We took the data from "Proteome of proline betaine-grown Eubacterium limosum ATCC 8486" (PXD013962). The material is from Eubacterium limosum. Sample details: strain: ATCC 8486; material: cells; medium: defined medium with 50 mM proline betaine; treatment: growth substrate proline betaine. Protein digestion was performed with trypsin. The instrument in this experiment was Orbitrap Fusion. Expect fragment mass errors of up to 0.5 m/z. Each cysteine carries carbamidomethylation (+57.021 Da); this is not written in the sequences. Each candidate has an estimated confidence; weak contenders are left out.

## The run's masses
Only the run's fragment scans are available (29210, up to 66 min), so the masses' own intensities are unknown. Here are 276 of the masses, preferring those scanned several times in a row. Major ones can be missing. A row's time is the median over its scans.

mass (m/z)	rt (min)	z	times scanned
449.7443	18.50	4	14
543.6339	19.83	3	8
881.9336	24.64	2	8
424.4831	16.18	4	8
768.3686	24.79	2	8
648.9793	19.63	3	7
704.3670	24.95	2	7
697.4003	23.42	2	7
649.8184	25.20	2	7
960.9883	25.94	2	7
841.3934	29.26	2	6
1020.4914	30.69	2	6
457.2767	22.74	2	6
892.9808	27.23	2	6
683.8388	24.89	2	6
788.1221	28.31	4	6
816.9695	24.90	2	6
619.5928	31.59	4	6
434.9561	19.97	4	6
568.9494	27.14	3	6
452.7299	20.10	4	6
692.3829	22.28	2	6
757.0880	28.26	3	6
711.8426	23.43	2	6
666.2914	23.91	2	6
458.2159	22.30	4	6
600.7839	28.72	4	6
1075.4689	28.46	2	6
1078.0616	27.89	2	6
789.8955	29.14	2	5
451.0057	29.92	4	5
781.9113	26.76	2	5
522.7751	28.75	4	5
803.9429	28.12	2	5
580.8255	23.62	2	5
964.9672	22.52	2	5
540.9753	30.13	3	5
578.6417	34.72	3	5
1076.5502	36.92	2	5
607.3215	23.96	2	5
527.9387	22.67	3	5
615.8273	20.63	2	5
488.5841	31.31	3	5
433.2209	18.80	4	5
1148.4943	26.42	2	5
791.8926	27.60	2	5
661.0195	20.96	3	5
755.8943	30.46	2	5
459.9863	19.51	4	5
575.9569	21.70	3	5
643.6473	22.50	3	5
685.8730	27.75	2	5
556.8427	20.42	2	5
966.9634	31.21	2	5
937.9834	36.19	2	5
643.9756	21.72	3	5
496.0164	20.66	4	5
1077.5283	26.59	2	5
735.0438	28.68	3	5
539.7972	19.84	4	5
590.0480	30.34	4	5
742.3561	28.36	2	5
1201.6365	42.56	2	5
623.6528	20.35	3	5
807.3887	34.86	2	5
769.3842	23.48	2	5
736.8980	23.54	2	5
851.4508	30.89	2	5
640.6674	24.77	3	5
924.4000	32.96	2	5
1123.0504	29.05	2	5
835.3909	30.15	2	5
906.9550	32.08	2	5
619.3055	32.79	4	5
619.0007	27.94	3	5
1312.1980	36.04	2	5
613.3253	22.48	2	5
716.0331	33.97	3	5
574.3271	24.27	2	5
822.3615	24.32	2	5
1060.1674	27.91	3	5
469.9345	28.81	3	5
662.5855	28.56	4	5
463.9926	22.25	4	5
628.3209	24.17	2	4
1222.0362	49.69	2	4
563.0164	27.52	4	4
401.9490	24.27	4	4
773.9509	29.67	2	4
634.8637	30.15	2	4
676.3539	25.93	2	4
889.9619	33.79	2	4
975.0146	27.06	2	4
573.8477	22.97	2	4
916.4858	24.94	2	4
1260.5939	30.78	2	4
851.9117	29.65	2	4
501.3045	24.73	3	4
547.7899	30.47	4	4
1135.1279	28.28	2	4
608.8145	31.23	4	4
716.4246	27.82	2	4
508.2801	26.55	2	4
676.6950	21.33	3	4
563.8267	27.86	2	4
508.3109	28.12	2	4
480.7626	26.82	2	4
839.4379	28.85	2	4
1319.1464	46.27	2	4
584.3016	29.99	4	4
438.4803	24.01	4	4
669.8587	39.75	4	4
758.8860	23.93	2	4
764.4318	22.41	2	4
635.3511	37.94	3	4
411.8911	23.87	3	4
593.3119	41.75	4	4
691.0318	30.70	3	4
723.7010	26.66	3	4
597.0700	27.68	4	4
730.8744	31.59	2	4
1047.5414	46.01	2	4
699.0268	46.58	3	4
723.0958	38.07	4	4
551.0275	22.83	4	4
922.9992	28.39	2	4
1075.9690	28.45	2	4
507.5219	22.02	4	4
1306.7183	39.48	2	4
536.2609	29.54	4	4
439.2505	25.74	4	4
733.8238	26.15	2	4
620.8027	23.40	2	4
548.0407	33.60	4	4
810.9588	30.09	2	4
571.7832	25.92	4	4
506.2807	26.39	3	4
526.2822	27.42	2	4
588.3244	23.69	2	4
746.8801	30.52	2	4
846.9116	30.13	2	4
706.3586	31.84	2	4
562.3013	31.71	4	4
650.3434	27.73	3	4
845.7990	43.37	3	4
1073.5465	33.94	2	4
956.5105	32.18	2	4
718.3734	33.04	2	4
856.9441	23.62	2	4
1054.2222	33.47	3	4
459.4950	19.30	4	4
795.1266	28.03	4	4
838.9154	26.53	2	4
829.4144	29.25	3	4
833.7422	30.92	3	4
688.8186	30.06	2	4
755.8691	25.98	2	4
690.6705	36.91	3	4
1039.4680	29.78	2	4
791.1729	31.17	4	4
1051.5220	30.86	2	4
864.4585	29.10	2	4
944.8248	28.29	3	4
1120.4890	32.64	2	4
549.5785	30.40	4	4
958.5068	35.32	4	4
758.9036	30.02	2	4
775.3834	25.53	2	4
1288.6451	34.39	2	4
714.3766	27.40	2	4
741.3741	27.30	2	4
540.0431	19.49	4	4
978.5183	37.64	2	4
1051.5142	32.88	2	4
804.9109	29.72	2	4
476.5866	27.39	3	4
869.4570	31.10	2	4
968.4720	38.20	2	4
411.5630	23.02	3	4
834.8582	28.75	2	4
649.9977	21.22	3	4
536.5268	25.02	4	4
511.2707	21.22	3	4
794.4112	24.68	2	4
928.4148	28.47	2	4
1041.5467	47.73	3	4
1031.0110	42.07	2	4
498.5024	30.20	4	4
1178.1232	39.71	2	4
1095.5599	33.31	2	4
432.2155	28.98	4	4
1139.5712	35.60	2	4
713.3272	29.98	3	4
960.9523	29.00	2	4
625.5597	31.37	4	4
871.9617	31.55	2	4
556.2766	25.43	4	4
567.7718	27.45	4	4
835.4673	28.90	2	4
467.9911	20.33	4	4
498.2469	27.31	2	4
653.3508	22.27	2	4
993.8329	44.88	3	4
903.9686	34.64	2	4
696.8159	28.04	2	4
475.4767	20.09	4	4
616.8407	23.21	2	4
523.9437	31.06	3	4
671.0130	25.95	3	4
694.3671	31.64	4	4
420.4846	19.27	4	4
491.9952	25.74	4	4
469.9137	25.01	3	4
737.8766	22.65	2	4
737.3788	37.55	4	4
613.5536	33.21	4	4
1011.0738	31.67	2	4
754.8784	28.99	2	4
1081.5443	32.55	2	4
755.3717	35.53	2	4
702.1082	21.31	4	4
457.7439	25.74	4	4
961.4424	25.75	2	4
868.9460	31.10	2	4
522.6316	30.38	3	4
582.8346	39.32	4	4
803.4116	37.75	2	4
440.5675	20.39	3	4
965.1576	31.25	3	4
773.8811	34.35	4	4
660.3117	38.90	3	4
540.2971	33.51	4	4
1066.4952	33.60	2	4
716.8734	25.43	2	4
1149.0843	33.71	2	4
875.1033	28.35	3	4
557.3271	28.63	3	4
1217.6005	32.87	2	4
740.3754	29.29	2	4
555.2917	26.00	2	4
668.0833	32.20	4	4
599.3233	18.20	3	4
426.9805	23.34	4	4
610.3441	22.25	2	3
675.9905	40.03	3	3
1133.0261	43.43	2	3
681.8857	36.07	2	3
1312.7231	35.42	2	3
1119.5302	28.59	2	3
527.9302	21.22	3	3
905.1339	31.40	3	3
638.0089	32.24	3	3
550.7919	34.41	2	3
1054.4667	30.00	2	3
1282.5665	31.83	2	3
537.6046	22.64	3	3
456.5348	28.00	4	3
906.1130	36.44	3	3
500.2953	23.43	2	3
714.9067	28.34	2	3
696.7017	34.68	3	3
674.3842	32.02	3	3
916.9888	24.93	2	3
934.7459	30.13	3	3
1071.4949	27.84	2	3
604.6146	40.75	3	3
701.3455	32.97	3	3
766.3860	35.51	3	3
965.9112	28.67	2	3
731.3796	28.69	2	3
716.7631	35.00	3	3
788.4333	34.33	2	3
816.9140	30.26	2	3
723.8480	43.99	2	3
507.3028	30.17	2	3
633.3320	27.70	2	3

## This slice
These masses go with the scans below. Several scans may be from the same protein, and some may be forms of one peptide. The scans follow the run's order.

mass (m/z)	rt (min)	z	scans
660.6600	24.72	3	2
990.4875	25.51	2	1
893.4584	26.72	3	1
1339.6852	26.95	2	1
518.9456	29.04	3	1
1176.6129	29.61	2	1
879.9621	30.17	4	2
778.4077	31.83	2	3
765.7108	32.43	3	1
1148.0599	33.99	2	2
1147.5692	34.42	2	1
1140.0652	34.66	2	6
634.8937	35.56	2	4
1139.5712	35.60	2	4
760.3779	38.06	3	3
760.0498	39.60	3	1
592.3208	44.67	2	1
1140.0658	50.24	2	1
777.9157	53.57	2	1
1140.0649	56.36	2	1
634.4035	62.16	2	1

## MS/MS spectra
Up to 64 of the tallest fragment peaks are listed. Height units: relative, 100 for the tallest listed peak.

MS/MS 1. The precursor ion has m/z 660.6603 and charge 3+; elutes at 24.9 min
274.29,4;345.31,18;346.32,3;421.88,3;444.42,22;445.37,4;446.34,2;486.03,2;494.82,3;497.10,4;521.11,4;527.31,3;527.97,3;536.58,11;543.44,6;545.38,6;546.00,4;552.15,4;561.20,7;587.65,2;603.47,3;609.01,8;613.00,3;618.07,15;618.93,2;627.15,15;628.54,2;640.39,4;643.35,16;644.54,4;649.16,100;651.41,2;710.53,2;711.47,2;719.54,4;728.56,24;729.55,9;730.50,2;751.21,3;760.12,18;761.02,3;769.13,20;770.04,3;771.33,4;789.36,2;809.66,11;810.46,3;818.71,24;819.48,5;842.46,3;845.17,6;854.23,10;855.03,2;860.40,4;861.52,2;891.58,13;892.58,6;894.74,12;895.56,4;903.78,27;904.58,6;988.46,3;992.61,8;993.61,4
Interpretation: EEKDSEAAQTYANVVAVR (0.99)
Fragment ions: {"y2": 274.29, "y3": 345.31, "y4": 444.42, "y4 iso1": 445.37, "b9++": 494.82, "b10-H2O++": 536.58, "y5": 543.44, "b10++": 545.38, "b11-H2O++ or y17+++": 618.07, "b11++": 627.15, "b13++": 719.54, "y7": 728.56, "y7 iso1": 729.55, "b14-H2O++": 760.12, "b14++": 769.13, "b7": 789.36, "b15-H2O++": 809.66, "b15++": 818.71, "b8-H2O": 842.46, "b16++": 854.23, "b8": 860.40, "y8": 891.58, "y8 iso1": 892.58, "b17-H2O++": 894.74, "b17++": 903.78, "b9": 988.46, "y9": 992.61, "y9 iso1": 993.61}

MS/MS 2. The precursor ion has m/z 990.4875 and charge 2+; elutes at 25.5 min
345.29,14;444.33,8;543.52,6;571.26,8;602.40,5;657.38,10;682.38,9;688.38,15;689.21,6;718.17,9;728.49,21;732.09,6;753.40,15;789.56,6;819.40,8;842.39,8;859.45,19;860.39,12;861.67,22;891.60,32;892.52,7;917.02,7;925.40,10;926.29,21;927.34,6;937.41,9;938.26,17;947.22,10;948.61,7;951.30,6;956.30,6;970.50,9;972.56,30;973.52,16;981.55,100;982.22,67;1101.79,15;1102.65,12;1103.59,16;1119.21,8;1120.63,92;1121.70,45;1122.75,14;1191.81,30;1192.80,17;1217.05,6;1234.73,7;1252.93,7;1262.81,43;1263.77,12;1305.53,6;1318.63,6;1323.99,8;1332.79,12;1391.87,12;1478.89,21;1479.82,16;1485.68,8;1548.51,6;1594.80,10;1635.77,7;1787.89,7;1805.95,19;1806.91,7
The same neutral mass as scan 1, at another charge. The peaks in common include that scan's b7, y3, y4, y5, y7 and y8.
Interpretation: EEKDSEAAQTYANVVAVR (0.99)
Fragment ions: {"y3": 345.29, "y4": 444.33, "y5": 543.52, "b5-H2O": 571.26, "y6": 657.38, "y7": 728.49, "b7": 789.56, "b8-H2O": 842.39, "y16++": 861.67, "y8": 891.60, "y8 iso1": 892.52, "y17-H2O++": 917.02, "y17++": 926.29, "b9-H2O": 970.50, "p-H2O++": 981.55, "y10-NH3": 1103.59, "y10": 1120.63, "y10 iso1": 1121.70, "y11": 1191.81, "y11 iso1": 1192.80, "b11-H2O": 1234.73, "y12": 1262.81, "y12 iso1": 1263.77, "b12-H2O": 1305.53, "y13": 1391.87, "y14": 1478.89, "y14 iso1": 1479.82, "b15": 1635.77, "b17-H2O": 1787.89, "b17": 1805.95, "b17 iso1": 1806.91}

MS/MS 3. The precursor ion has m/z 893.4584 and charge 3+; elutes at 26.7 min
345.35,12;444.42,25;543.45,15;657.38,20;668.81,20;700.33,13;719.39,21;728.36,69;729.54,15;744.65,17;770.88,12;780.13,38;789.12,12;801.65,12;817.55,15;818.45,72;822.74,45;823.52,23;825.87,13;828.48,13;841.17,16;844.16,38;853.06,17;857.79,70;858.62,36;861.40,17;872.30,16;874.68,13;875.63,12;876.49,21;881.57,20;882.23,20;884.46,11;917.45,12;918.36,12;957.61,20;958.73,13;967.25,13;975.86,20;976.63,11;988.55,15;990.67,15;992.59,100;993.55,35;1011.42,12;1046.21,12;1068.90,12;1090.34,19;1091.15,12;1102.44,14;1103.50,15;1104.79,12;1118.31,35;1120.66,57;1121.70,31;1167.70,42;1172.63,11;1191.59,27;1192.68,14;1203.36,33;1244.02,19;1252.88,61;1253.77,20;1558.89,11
Relative to scan 2, the neutral mass is about 698.39 Da heavier. The peaks in common include scan 2's y3, y4, y6, y7, y10, y11 and y16++.
Interpretation: VTDALAKEEKDSEAAQTYANVVAVR (0.99)
Fragment ions: {"y3": 345.35, "y4": 444.42, "y5 or b10++": 543.45, "y6": 657.38, "y7": 728.36, "y7 iso1": 729.54, "b14++": 744.65, "b15-H2O++": 770.88, "b15++": 780.13, "b8": 828.48, "b16++": 844.16, "y16++": 861.40, "b9": 957.61, "b9 iso1": 958.73, "b18++": 975.86, "y18++": 990.67, "y9": 992.59, "y9 iso1": 993.55, "b19++": 1011.42, "b20++": 1068.90, "y20++": 1090.34, "b21++": 1118.31, "y10": 1120.66, "y10 iso1": 1121.70, "b22++": 1167.70, "a11": 1172.63, "y11": 1191.59, "y11 iso1": 1192.68, "b23++": 1203.36, "b24++": 1252.88, "b15": 1558.89}

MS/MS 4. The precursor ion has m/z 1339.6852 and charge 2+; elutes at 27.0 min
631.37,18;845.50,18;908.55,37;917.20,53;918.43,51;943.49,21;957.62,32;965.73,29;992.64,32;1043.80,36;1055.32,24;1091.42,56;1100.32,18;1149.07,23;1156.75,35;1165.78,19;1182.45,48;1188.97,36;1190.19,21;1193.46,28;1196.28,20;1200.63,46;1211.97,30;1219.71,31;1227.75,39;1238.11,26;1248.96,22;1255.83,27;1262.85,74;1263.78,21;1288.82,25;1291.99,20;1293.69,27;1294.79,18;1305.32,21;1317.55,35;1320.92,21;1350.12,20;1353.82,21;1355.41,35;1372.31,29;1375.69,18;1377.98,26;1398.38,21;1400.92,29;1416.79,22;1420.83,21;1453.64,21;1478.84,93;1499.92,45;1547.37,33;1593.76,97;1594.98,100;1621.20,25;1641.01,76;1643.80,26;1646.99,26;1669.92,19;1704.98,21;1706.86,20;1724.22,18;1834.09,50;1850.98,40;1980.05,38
Interpretation: VTDALAKEEKDSEAAQTYANVVAVR (0.90)
Fragment ions: {"b9": 957.62, "y9": 992.64, "y22++": 1182.45, "b11": 1200.63, "y12": 1262.85, "y12 iso1": 1263.78, "b13": 1416.79, "y14": 1478.84, "y15": 1593.76, "b16-NH3": 1669.92, "y16-NH3": 1704.98, "y17": 1850.98, "y18": 1980.05}

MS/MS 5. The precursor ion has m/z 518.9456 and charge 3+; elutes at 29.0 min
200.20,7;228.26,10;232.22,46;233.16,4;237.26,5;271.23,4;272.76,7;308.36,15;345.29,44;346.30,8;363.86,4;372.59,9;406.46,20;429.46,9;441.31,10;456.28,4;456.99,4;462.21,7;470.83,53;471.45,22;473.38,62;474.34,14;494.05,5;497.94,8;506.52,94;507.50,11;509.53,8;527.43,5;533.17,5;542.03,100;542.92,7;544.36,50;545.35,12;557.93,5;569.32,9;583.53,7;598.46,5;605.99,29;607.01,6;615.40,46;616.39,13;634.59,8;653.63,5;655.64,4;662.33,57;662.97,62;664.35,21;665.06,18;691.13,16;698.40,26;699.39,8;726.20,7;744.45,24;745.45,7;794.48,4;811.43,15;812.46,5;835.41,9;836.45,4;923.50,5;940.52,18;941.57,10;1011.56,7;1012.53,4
Interpretation: NLNVQELEAAQLGR (0.99)
Fragment ions: {"a2": 200.20, "b2": 228.26, "y2": 232.22, "y4++": 237.26, "y5++": 272.76, "y6++": 308.36, "y3": 345.29, "y7++": 372.59, "b7++": 406.46, "y8++": 429.46, "b4": 441.31, "y4-NH3": 456.28, "b8++": 470.83, "y4": 473.38, "y4 iso1": 474.34, "y9++": 494.05, "b9++": 506.52, "y5-NH3": 527.43, "b10++": 542.03, "y5": 544.36, "y5 iso1": 545.35, "y10++": 557.93, "b5": 569.32, "b11++": 605.99, "y6": 615.40, "y6 iso1": 616.39, "b12++": 662.33, "y12++": 664.35, "b13++": 691.13, "b6": 698.40, "b6 iso1": 699.39, "y7": 744.45, "y7 iso1": 745.45, "b7-NH3": 794.48, "b7": 811.43, "b7 iso1": 812.46, "b8-NH3": 923.50, "b8": 940.52, "b8 iso1": 941.57, "b9": 1011.56, "b9 iso1": 1012.53}

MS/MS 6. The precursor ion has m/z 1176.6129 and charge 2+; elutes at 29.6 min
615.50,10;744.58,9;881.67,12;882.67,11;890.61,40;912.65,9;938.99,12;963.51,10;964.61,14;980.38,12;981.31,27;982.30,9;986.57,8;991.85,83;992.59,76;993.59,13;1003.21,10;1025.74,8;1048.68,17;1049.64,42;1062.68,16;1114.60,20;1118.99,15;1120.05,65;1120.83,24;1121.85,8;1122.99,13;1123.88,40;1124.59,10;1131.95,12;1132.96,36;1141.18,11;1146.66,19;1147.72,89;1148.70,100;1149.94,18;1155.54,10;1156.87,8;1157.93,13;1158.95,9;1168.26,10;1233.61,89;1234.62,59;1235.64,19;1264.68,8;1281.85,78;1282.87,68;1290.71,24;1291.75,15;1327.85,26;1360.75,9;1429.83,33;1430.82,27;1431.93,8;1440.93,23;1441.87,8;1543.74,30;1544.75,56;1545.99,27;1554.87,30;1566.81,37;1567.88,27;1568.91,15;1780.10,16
Relative to scan 5, this peptide measures about 797.40 Da heavier. The peaks in common include scan 5's y6 and y7. Shifted by that mass, divided by the ion's charge: that scan's b2 to 1025.74 (b9 here), y12++ to 1062.68 (y19++ here).
Interpretation: DITENPKNLNVQELEAAQLGR (0.90)
Fragment ions: {"y6": 615.50, "y7": 744.58, "y16++": 890.61, "b8": 912.65, "y9": 986.57, "b9": 1025.74, "y19++": 1062.68, "y10": 1114.60, "y12": 1327.85, "y13": 1440.93, "y13 iso1": 1441.87, "y14": 1554.87, "y16": 1780.10}

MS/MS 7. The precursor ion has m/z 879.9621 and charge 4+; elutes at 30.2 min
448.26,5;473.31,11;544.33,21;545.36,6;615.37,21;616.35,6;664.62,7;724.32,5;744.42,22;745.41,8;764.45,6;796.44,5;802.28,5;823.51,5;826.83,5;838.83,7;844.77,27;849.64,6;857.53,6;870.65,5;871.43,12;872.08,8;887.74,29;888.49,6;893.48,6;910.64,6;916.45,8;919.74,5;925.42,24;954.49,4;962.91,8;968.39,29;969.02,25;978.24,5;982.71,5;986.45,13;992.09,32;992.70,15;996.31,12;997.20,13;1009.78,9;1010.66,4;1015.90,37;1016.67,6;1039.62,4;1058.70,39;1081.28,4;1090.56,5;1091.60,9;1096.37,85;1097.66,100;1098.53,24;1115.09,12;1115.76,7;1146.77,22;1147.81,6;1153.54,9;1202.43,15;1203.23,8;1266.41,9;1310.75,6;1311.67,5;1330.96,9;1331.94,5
Relative to scan 6, the neutral mass is about 1164.61 Da heavier. Shared peaks include that scan's y6, y7 and y9.
Interpretation: LNPDAGLSATPKDITENPKNLNVQELEAAQLGR (0.90)
Fragment ions: {"y4": 473.31, "y5": 544.33, "y5 iso1": 545.36, "y6": 615.37, "y6 iso1": 616.35, "y7": 744.42, "y7 iso1": 745.41, "b24+++": 844.77, "y8": 857.53, "b25+++ or y24-H2O+++": 887.74, "b26+++": 925.42, "b27+++ or y9-H2O": 968.39, "y9": 986.45, "b28+++": 992.09, "b29+++": 1015.90, "b30+++": 1058.70, "y31+++ or y10-NH3": 1097.66, "b32+++": 1115.09, "b23++": 1202.43, "b24++": 1266.41, "y12-NH3": 1310.75, "y12-NH3 iso1": 1311.67, "b25++ or y24-H2O++": 1330.96}

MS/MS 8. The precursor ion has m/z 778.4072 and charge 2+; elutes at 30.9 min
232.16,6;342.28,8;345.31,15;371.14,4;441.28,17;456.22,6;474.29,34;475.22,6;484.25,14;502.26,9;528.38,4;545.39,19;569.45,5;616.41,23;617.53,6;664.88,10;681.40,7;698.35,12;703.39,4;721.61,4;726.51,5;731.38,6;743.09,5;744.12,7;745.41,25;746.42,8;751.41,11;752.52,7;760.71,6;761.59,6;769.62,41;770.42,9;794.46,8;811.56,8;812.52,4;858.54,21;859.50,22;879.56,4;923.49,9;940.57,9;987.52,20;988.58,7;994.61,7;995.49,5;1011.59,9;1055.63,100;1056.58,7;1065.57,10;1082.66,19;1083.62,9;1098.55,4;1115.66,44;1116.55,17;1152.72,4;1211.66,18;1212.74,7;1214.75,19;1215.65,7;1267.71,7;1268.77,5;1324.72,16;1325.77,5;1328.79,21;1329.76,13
Relative to scan 5, the neutral mass is about 0.98 Da heavier. Recurring here: scan 5's b4, b5, b6, b7, b8, b9, y2 and y3.
Interpretation: NLNVQELEAAQ(deam)LGR (0.99)
Fragment ions: {"y2": 232.16, "b3": 342.28, "y3": 345.31, "b4": 441.28, "y4": 474.29, "y4 iso1": 475.22, "y5-NH3": 528.38, "y5": 545.39, "b5": 569.45, "y6": 616.41, "y6 iso1": 617.53, "y12++": 664.88, "b6-NH3": 681.40, "b6": 698.35, "y13++": 721.61, "y7": 745.41, "y7 iso1": 746.42, "p-H2O++": 769.62, "b7-NH3": 794.46, "b7": 811.56, "b7 iso1": 812.52, "y8": 858.54, "b8-NH3": 923.49, "b8": 940.57, "y9": 987.52, "y9 iso1": 988.58, "b9-NH3": 994.61, "b9-NH3 iso1": 995.49, "b9": 1011.59, "b10-NH3": 1065.57, "b10": 1082.66, "b10 iso1": 1083.62, "y10-NH3": 1098.55, "y10": 1115.66, "y10 iso1": 1116.55, "b11": 1211.66, "b11 iso1": 1212.74, "y11": 1214.75, "y11 iso1": 1215.65, "b12": 1324.72, "b12 iso1": 1325.77, "y12": 1328.79, "y12 iso1": 1329.76}

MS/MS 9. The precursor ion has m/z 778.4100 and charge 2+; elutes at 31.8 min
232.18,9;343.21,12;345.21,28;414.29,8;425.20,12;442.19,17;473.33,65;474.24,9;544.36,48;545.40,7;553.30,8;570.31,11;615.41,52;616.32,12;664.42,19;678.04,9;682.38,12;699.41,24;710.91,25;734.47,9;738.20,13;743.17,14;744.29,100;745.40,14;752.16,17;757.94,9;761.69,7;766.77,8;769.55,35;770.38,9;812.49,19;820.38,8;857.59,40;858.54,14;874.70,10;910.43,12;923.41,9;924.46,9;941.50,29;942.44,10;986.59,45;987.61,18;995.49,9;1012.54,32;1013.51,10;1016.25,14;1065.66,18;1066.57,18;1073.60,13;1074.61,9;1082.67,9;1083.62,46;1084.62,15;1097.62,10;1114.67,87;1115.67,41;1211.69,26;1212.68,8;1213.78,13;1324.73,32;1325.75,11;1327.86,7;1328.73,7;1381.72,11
Same precursor as scan 8. A modification may sit on another residue here, which would move the fragments between the two sites. Shared peaks include that scan's b11, b12, y2, y3 and y12++.
Interpretation: N(deam)LNVQELEAAQLGR (0.75); NLN(deam)VQELEAAQLGR (0.25)
These differ only in where the modification sits.
Fragment ions, taking the likeliest candidate: {"y2": 232.18, "b3": 343.21, "y3": 345.21, "a4": 414.29, "b4-NH3": 425.20, "b4": 442.19, "y4": 473.33, "y4 iso1": 474.24, "y5": 544.36, "y5 iso1": 545.40, "b5-NH3": 553.30, "b5": 570.31, "y6": 615.41, "y6 iso1": 616.32, "y12++": 664.42, "b6-NH3": 682.38, "b6": 699.41, "y7": 744.29, "y7 iso1": 745.40, "p-H2O++": 769.55, "b7": 812.49, "y8": 857.59, "y8 iso1": 858.54, "b8-H2O": 923.41, "b8-NH3": 924.46, "b8": 941.50, "b8 iso1": 942.44, "y9": 986.59, "y9 iso1": 987.61, "b9-NH3": 995.49, "b9": 1012.54, "b9 iso1": 1013.51, "b10-H2O": 1065.66, "b10-NH3": 1066.57, "b10": 1083.62, "b10 iso1": 1084.62, "y10-NH3": 1097.62, "y10": 1114.67, "y10 iso1": 1115.67, "b11": 1211.69, "b11 iso1": 1212.68, "y11": 1213.78, "b12": 1324.73, "b12 iso1": 1325.75, "y12": 1327.86, "y12 iso1": 1328.73, "b13": 1381.72}

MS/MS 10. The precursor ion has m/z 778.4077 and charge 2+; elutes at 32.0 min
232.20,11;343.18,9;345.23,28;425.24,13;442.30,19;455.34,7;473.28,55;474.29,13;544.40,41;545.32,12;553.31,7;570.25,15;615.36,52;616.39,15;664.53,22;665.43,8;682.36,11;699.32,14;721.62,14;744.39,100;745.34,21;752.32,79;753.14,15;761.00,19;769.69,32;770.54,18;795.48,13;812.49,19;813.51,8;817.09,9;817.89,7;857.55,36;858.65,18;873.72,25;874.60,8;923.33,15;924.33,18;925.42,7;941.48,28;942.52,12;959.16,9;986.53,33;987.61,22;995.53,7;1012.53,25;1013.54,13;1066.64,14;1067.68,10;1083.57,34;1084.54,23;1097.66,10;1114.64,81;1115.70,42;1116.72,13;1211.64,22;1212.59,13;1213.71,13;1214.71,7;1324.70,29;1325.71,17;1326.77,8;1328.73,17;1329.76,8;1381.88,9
The same precursor as scan 8. A modification may sit on another residue here, which would move the fragments between the two sites. Recurring here: that scan's b11, b12, y2, y3, y12 and y13++.
Interpretation: NLN(deam)VQELEAAQLGR (0.80); N(deam)LNVQELEAAQLGR (0.15)
These differ only in where the modification sits.
Fragment ions, taking the likeliest candidate: {"y2": 232.20, "b3": 343.18, "y3": 345.23, "b4-NH3": 425.24, "b4": 442.30, "y4-H2O": 455.34, "y4": 473.28, "y4 iso1": 474.29, "y5": 544.40, "y5 iso1": 545.32, "b5-NH3": 553.31, "b5": 570.25, "y6": 615.36, "y6 iso1": 616.39, "b6-NH3": 682.36, "b6": 699.32, "y13++": 721.62, "y7": 744.39, "y7 iso1": 745.34, "p-H2O++": 769.69, "b7-NH3": 795.48, "b7": 812.49, "b7 iso1": 813.51, "y8": 857.55, "y8 iso1": 858.65, "b8": 941.48, "b8 iso1": 942.52, "y9": 986.53, "y9 iso1": 987.61, "b9-NH3": 995.53, "b9": 1012.53, "b9 iso1": 1013.54, "b10-NH3": 1066.64, "b10-NH3 iso1": 1067.68, "b10": 1083.57, "b10 iso1": 1084.54, "y10": 1114.64, "y10 iso1": 1115.70, "b11": 1211.64, "b11 iso1": 1212.59, "y11": 1213.71, "y11 iso1": 1214.71, "b12": 1324.70, "b12 iso1": 1325.71, "y12": 1328.73, "y12 iso1": 1329.76, "b13": 1381.88}

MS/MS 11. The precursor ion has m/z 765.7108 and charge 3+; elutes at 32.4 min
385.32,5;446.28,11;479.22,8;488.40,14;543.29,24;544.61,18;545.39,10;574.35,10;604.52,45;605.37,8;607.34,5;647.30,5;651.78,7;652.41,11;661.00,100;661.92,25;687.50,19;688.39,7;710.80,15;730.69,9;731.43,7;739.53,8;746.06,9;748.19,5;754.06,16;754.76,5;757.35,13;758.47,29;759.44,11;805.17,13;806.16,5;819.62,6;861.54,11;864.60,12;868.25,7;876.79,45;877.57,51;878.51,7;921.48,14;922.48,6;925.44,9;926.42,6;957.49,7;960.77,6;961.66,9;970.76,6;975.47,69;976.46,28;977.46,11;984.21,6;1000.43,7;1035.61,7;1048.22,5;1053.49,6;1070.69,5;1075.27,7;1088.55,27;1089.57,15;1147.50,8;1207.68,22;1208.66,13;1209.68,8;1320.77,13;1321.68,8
Interpretation: SLQDVDM(ox)AVIN(deam)GNYALQADLK (0.95)
Fragment ions: {"y4": 446.28, "b9++": 488.40, "b5": 543.29, "b10++": 544.61, "y5": 574.35, "y11++": 604.52, "y12++": 661.00, "y6": 687.50, "y6 iso1": 688.39, "y13++": 710.80, "y14++": 746.06, "y7": 758.47, "y7 iso1": 759.44, "b15++ or b7": 805.17, "y15++": 819.62, "b16++": 861.54, "y16++": 876.79, "y8": 921.48, "y8 iso1": 922.48, "b17++": 925.44, "b9-H2O": 957.49, "b9": 975.47, "b9 iso1": 976.46, "y18++": 984.21, "y9": 1035.61, "y19++": 1048.22, "b20++": 1075.27, "b10": 1088.55, "b10 iso1": 1089.57, "y11": 1207.68, "y11 iso1": 1208.66, "y12": 1320.77, "y12 iso1": 1321.68}

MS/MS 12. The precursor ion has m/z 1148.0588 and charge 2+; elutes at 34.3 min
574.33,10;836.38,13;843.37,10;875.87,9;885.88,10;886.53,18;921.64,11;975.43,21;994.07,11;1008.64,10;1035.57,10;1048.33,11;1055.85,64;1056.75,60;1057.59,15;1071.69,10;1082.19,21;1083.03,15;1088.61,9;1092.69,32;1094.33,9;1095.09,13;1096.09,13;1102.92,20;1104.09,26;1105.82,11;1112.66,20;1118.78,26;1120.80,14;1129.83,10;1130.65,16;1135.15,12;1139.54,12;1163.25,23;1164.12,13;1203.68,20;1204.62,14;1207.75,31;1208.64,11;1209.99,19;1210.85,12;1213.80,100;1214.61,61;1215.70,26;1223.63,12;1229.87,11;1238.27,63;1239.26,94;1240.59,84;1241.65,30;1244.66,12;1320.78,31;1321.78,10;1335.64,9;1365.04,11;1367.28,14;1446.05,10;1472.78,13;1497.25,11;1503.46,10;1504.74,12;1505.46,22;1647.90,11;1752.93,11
The same neutral mass as scan 11, at another charge, but 2 min later. The peaks in common include scan 11's b9, b10, y5, y8, y9, y11, y12 and y19++.
Interpretation: SLQDVDM(ox)AVIN(deam)GNYALQADLK (0.75)
Fragment ions: {"y5": 574.33, "y8": 921.64, "b9": 975.43, "y9": 1035.57, "y19++": 1048.33, "b10-NH3": 1071.69, "b10": 1088.61, "y10": 1092.69, "b11": 1203.68, "b11 iso1": 1204.62, "y11": 1207.75, "y11 iso1": 1208.64, "y12": 1320.78, "y12 iso1": 1321.78, "y16": 1752.93}

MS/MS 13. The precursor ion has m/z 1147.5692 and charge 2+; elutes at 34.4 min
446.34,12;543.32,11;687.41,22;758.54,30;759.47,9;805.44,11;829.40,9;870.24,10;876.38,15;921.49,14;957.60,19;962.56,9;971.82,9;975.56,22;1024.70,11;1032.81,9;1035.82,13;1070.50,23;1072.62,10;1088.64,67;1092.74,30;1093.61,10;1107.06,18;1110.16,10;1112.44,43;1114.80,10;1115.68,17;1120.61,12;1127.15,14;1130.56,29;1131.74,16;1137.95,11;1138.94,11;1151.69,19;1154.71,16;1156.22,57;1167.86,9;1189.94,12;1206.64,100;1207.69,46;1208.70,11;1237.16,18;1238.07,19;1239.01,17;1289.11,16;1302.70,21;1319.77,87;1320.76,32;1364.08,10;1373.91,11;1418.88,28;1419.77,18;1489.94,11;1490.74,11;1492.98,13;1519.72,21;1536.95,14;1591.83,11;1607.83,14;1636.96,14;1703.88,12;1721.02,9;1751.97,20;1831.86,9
Compared with scan 11, the neutral mass is about 0.99 Da lighter. Recurring here: that scan's b5, b9, b10, y4, y6, y7 and y8.
Interpretation: SLQDVDM(ox)AVINGNYALQADLK (0.99)
Fragment ions: {"y4": 446.34, "b5": 543.32, "y6": 687.41, "y7": 758.54, "y7 iso1": 759.47, "b7": 805.44, "b8": 876.38, "y8": 921.49, "b9-H2O": 957.60, "b9": 975.56, "b10": 1088.64, "y10": 1092.74, "y10 iso1": 1093.61, "y11": 1206.64, "y11 iso1": 1207.69, "y12": 1319.77, "y12 iso1": 1320.76, "y13": 1418.88, "y13 iso1": 1419.77, "y14": 1489.94, "y14 iso1": 1490.74, "b14-NH3": 1519.72, "b15": 1607.83, "y15": 1636.96, "b16-NH3": 1703.88, "b16": 1721.02, "y16": 1751.97, "b17-NH3": 1831.86}

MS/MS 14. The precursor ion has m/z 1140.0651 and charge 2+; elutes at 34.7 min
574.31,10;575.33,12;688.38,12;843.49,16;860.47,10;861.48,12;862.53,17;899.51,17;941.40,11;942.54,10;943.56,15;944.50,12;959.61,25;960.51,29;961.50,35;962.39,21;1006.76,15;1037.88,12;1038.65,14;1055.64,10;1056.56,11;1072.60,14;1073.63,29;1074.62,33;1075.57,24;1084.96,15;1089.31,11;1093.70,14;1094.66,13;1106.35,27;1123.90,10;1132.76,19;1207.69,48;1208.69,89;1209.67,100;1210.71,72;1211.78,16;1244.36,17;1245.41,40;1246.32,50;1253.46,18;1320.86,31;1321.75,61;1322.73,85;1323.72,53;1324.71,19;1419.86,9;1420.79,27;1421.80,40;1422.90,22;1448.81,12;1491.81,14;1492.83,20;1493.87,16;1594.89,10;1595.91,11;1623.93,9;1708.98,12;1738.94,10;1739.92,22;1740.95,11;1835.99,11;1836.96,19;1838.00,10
Against scan 11, the neutral mass is about 15.99 Da lighter. The peaks in common include scan 11's y11 and y12. Moved by the same mass: that scan's b9 to 959.61, b10 to 1072.60.
Interpretation: SLQDVDMAVINGNYALQ(deam)ADLK (0.60); SLQDVDMAVIN(deam)GNYALQADLK (0.10); SLQDVDMAVINGN(deam)YALQADLK (0.10)
These differ only in where the modification sits.
Fragment ions, taking the likeliest candidate: {"y5": 575.33, "y6": 688.38, "b8-NH3": 843.49, "b8": 860.47, "b9": 959.61, "b10-NH3": 1055.64, "b10": 1072.60, "y10": 1093.70, "y11": 1207.69, "y12": 1320.86, "y13": 1419.86, "y17": 1835.99}

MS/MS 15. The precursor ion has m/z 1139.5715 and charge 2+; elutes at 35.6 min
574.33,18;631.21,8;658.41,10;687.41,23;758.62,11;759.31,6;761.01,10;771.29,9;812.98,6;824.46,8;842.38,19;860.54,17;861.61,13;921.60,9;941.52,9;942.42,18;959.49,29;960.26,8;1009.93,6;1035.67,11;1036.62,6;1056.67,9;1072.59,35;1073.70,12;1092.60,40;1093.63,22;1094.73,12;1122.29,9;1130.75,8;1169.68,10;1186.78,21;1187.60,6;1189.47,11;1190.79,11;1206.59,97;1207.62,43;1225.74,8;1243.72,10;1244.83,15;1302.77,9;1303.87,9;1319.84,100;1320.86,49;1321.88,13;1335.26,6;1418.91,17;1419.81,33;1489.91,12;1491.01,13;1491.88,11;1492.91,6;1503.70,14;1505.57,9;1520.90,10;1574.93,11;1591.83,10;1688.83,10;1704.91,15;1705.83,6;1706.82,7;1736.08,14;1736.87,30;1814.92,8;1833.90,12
Against scan 13, this peptide measures about 16.00 Da lighter. Recurring here: that scan's y6, y7, y8, y10, y11, y12, y13 and y14. Shifted by that mass: that scan's b8 to 860.54, b9 to 959.49, b10 to 1072.59, b15 to 1591.83, b16 to 1704.91.
Interpretation: SLQDVDMAVINGNYALQADLK (0.99)
Fragment ions: {"y5": 574.33, "b6": 658.41, "y6": 687.41, "y7": 758.62, "b7-H2O": 771.29, "b8-H2O": 842.38, "b8": 860.54, "y8": 921.60, "b9-H2O": 941.52, "b9-NH3": 942.42, "b9": 959.49, "y9": 1035.67, "y9 iso1": 1036.62, "b10": 1072.59, "b10 iso1": 1073.70, "y10": 1092.60, "y10 iso1": 1093.63, "p-H2O++": 1130.75, "b11-NH3": 1169.68, "b11": 1186.78, "b11 iso1": 1187.60, "y11": 1206.59, "y11 iso1": 1207.62, "b12-H2O": 1225.74, "b12": 1243.72, "y12-NH3": 1302.77, "y12-NH3 iso1": 1303.87, "y12": 1319.84, "y12 iso1": 1320.86, "y13": 1418.91, "y14": 1489.91, "y14 iso1": 1491.01, "b14-NH3": 1503.70, "b14": 1520.90, "b15-NH3": 1574.93, "b15": 1591.83, "b16": 1704.91, "b16 iso1": 1705.83, "y16": 1736.08, "b17-H2O": 1814.92}

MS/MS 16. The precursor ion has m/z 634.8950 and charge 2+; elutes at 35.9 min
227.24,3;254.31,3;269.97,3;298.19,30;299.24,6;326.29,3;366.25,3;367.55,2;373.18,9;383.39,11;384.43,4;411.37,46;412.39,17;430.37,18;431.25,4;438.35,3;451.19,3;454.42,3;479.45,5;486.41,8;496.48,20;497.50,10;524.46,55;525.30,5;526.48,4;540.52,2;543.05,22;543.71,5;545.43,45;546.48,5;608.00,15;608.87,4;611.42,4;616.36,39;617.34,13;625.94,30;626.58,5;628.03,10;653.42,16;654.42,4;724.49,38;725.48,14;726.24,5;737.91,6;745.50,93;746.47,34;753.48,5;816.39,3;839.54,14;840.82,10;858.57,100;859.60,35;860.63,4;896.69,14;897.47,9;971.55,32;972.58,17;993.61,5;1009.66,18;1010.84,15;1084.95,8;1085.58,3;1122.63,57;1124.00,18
Interpretation: ALLLLEAN(deam)GLIK (0.99)
Fragment ions: {"b3": 298.19, "y7++ or y3": 373.18, "a4": 383.39, "b4": 411.37, "y4": 430.37, "y4 iso1": 431.25, "y9++": 486.41, "a5": 496.48, "b5": 524.46, "b5 iso1": 525.30, "y10++": 543.05, "y5": 545.43, "y5 iso1": 546.48, "y6": 616.36, "y6 iso1": 617.34, "p-H2O++": 625.94, "b6": 653.42, "b6 iso1": 654.42, "b7": 724.49, "b7 iso1": 725.48, "y7": 745.50, "y7 iso1": 746.47, "b8": 839.54, "y8": 858.57, "y8 iso1": 859.60, "b9": 896.69, "y9": 971.55, "y9 iso1": 972.58, "b10": 1009.66, "b11": 1122.63}

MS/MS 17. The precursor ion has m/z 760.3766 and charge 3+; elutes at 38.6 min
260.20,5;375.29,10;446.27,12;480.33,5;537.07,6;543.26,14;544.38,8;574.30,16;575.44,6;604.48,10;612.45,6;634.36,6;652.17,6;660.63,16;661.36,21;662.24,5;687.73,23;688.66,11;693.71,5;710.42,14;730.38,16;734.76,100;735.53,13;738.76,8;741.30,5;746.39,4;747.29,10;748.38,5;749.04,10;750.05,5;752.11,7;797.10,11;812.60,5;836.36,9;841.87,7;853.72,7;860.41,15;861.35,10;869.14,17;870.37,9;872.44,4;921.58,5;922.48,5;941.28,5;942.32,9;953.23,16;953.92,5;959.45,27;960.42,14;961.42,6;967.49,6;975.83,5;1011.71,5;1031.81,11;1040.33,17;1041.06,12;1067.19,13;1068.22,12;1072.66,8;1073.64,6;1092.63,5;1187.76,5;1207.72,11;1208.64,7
Relative to scan 15, the neutral mass is about 0.98 Da heavier. Recurring here: that scan's b8, b9, b10, y5, y8 and y10.
Interpretation: SLQDVDMAVIN(deam)GNYALQADLK (0.95)
Fragment ions: {"y2": 260.20, "y3": 375.29, "y4": 446.27, "b5": 543.26, "y5": 574.30, "y5 iso1": 575.44, "y11++": 604.48, "y13++": 710.42, "y14++": 746.39, "b15++": 797.10, "b8": 860.41, "b8 iso1": 861.35, "y16++": 869.14, "y8": 921.58, "b18++": 953.23, "b9": 959.45, "b9 iso1": 960.42, "y19++": 1040.33, "b20++": 1067.19, "b10": 1072.66, "b10 iso1": 1073.64, "y10": 1092.63, "y11": 1207.72, "y11 iso1": 1208.64}

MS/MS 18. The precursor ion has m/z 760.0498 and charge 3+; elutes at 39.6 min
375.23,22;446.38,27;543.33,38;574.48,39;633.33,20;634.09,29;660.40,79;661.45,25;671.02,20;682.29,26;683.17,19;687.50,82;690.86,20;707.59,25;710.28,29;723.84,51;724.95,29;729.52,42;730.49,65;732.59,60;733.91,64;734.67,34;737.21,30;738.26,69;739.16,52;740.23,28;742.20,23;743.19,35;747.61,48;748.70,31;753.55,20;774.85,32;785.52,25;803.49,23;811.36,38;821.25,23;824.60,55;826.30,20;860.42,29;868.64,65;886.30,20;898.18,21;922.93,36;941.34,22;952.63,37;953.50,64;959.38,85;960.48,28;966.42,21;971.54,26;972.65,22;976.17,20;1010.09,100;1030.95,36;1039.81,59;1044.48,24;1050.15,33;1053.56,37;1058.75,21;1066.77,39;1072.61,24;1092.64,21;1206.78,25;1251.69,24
The same neutral mass as scan 15, in a different charge state, but 4 min later. Shared peaks include scan 15's b8, b9, b10, y5, y6, y10 and y11.
Interpretation: SLQDVDMAVINGNYALQADLK (0.99)
Fragment ions: {"y3": 375.23, "y4": 446.38, "b5": 543.33, "y5": 574.48, "y12++": 660.40, "y6": 687.50, "y13++": 710.28, "y15++": 811.36, "b8": 860.42, "y16++": 868.64, "b18++": 952.63, "b9": 959.38, "b9 iso1": 960.48, "b19++": 1010.09, "y19++": 1039.81, "b20++": 1066.77, "b10": 1072.61, "y10": 1092.64, "y11": 1206.78}

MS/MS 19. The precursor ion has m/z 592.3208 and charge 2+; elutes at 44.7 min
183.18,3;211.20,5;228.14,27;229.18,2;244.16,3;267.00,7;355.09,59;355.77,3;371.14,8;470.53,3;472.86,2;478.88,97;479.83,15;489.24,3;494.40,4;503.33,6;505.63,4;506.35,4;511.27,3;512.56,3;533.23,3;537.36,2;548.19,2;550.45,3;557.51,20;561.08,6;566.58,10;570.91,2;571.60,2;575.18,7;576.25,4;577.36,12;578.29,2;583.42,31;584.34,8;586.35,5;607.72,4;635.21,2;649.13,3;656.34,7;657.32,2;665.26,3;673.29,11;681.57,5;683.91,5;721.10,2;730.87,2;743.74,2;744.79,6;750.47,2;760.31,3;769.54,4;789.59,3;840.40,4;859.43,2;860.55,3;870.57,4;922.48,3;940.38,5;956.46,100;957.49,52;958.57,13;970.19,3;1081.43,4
Interpretation: LNPDAGLSATPK (0.99)
Fragment ions: {"b2-NH3": 211.20, "b2": 228.14, "y2": 244.16, "y10++": 478.88, "y5": 503.33, "b5": 511.27, "p-H2O++": 583.42, "y7-NH3": 656.34, "y7-NH3 iso1": 657.32, "y7": 673.29, "b8-H2O": 750.47, "y9": 859.43, "b10-H2O": 922.48, "b10": 940.38, "y10": 956.46, "y10 iso1": 957.49}

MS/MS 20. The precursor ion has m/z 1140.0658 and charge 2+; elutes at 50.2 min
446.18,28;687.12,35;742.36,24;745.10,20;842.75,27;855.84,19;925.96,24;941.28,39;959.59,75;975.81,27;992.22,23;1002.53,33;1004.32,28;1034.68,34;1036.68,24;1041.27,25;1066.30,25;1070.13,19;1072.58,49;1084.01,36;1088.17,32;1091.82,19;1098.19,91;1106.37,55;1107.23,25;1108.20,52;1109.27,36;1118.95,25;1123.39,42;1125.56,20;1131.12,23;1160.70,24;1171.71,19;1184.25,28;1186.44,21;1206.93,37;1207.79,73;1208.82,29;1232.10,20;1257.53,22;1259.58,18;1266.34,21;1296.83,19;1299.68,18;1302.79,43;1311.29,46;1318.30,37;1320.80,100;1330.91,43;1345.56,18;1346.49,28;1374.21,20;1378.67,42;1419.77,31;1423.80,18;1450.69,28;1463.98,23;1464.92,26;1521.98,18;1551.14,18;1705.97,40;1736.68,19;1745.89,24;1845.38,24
The same neutral mass as scan 17, at another charge, but 12 min later. A modification may sit on another residue here, which would move the fragments between the two sites. Shared peaks include scan 17's b9, b10, y4 and y11.
Interpretation: SLQDVDMAVINGN(deam)YALQADLK (0.80); SLQDVDMAVIN(deam)GNYALQADLK (0.15)
These differ only in where the modification sits.
Fragment ions, taking the likeliest candidate: {"y4": 446.18, "b9": 959.59, "y9": 1036.68, "b10": 1072.58, "p-H2O++": 1131.12, "b11": 1186.44, "y11": 1207.79, "y11 iso1": 1208.82, "y12": 1320.80, "y13": 1419.77, "b14": 1521.98, "b16": 1705.97}

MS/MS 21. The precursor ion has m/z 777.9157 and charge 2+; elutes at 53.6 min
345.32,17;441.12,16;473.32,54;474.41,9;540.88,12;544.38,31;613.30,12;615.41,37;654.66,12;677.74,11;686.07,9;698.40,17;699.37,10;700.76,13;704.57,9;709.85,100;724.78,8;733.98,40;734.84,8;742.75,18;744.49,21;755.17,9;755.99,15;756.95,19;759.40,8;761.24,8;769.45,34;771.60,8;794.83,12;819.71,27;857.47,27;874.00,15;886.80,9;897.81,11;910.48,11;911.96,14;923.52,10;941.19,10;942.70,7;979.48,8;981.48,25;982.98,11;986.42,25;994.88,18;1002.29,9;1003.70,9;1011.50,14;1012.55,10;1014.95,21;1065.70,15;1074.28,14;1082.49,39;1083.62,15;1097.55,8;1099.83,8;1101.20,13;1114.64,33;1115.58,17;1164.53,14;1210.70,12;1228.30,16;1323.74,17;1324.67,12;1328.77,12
The same neutral mass as scan 5, at another charge, but 25 min later. Shared peaks include that scan's b6, b9, y3, y4, y5, y6 and y7.
Interpretation: NLNVQELEAAQLGR (0.99)
Fragment ions: {"y3": 345.32, "y4": 473.32, "y4 iso1": 474.41, "y5": 544.38, "y6": 615.41, "b6": 698.40, "b6 iso1": 699.37, "y7": 744.49, "y8": 857.47, "b8-NH3": 923.52, "b9": 1011.50, "b9 iso1": 1012.55, "b10": 1082.49, "b10 iso1": 1083.62, "y10": 1114.64, "y10 iso1": 1115.58, "b11": 1210.70, "b12": 1323.74, "b12 iso1": 1324.67}

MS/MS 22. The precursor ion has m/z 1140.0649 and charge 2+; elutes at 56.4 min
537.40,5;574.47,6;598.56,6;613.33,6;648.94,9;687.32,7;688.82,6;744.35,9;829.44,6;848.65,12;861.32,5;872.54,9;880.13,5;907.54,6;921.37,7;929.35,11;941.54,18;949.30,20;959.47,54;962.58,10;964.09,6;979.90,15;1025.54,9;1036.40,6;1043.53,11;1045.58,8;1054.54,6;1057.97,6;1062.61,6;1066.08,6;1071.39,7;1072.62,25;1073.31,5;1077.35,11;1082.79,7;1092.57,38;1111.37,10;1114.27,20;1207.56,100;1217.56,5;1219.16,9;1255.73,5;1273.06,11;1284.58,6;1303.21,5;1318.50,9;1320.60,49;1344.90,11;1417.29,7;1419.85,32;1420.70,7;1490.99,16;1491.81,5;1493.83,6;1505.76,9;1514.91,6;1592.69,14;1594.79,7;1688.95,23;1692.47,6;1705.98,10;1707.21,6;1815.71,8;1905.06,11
Same neutral mass as scan 17, at another charge, but 18 min later. The peaks in common include that scan's b9, b10, y5, y8, y10 and y11.
Interpretation: SLQDVDMAVIN(deam)GNYALQADLK (0.85)
Fragment ions: {"y5": 574.47, "y6": 687.32, "y8": 921.37, "b9-H2O": 941.54, "b9": 959.47, "b10-H2O": 1054.54, "b10": 1072.62, "y10": 1092.57, "y11": 1207.56, "y12": 1320.60, "y13": 1419.85, "y13 iso1": 1420.70, "y14": 1490.99, "y14 iso1": 1491.81, "a14": 1493.83, "b15": 1592.69, "b16-NH3": 1688.95, "b16": 1705.98, "b17-H2O": 1815.71, "b18": 1905.06}

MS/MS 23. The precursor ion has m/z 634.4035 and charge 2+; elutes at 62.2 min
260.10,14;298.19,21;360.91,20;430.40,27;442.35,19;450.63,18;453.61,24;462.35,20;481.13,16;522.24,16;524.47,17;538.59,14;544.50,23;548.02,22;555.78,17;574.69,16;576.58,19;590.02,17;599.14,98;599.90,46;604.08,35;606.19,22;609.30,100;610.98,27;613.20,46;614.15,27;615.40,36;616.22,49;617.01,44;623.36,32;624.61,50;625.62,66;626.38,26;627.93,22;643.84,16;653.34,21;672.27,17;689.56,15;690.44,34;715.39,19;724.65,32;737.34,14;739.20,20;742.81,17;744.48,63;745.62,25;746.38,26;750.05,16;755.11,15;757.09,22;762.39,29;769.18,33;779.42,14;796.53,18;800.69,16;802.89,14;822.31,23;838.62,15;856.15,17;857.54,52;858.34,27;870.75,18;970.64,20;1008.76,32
Compared with scan 16, the neutral mass is about 0.98 Da lighter. The peaks in common include scan 16's b3, b5, b7 and y4.
Interpretation: ALLLLEANGLIK (0.99)
Fragment ions: {"b3": 298.19, "y4": 430.40, "b5": 524.47, "y5": 544.50, "y11++": 599.14, "y6": 615.40, "p-H2O++": 625.62, "b7": 724.65, "y7": 744.48, "y7 iso1": 745.62, "b8": 838.62, "y8": 857.54, "y8 iso1": 858.34, "y9": 970.64, "b10": 1008.76}

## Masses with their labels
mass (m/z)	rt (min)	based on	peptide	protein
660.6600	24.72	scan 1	EEKDSEAAQTYANVVAVR	Lipoprotein (A0AAC9QV52)
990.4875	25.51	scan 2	EEKDSEAAQTYANVVAVR	Lipoprotein (A0AAC9QV52)
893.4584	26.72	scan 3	VTDALAKEEKDSEAAQTYANVVAVR	Lipoprotein (A0AAC9QV52)
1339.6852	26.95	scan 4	VTDALAKEEKDSEAAQTYANVVAVR	Lipoprotein (A0AAC9QV52)
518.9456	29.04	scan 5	NLNVQELEAAQLGR	Lipoprotein (A0AAC9QV52)
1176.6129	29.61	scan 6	DITENPKNLNVQELEAAQLGR	Lipoprotein (A0AAC9QV52)
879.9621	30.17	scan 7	LNPDAGLSATPKDITENPKNLNVQELEAAQLGR	Lipoprotein (A0AAC9QV52)
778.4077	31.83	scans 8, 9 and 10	NLNVQELEAAQ(deam)LGR	Lipoprotein (A0AAC9QV52)
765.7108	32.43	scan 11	SLQDVDM(ox)AVIN(deam)GNYALQADLK	Lipoprotein (A0AAC9QV52)
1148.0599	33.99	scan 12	SLQDVDM(ox)AVIN(deam)GNYALQADLK (uncertain)	Lipoprotein (A0AAC9QV52), if the peptide is right
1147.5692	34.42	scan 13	SLQDVDM(ox)AVINGNYALQADLK	Lipoprotein (A0AAC9QV52)
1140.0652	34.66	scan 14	SLQDVDMAVINGNYALQ(deam)ADLK (site uncertain)	Lipoprotein (A0AAC9QV52)
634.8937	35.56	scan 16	ALLLLEAN(deam)GLIK	Lipoprotein (A0AAC9QV52)
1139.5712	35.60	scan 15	SLQDVDMAVINGNYALQADLK	Lipoprotein (A0AAC9QV52)
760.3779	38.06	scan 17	SLQDVDMAVIN(deam)GNYALQADLK	Lipoprotein (A0AAC9QV52)
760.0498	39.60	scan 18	SLQDVDMAVINGNYALQADLK	Lipoprotein (A0AAC9QV52)
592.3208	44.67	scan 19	LNPDAGLSATPK	Lipoprotein (A0AAC9QV52)
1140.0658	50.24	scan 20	SLQDVDMAVINGN(deam)YALQADLK (site uncertain)	Lipoprotein (A0AAC9QV52)
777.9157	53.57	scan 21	NLNVQELEAAQLGR	Lipoprotein (A0AAC9QV52)
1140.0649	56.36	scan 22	SLQDVDMAVIN(deam)GNYALQADLK	Lipoprotein (A0AAC9QV52)
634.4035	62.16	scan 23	ALLLLEANGLIK	Lipoprotein (A0AAC9QV52)

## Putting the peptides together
- Scans 1, 2, 3, 4, 5, 6, 7, 8, 9, 10, 11, 13, 14, 15, 16, 17, 18, 19, 20, 21, 22 and 23: 8 peptides of Lipoprotein (B2M23_12520, A0AAC9QV52). These scans cover residues 150-240 of its 277 residues. Scan 12 may belong here too.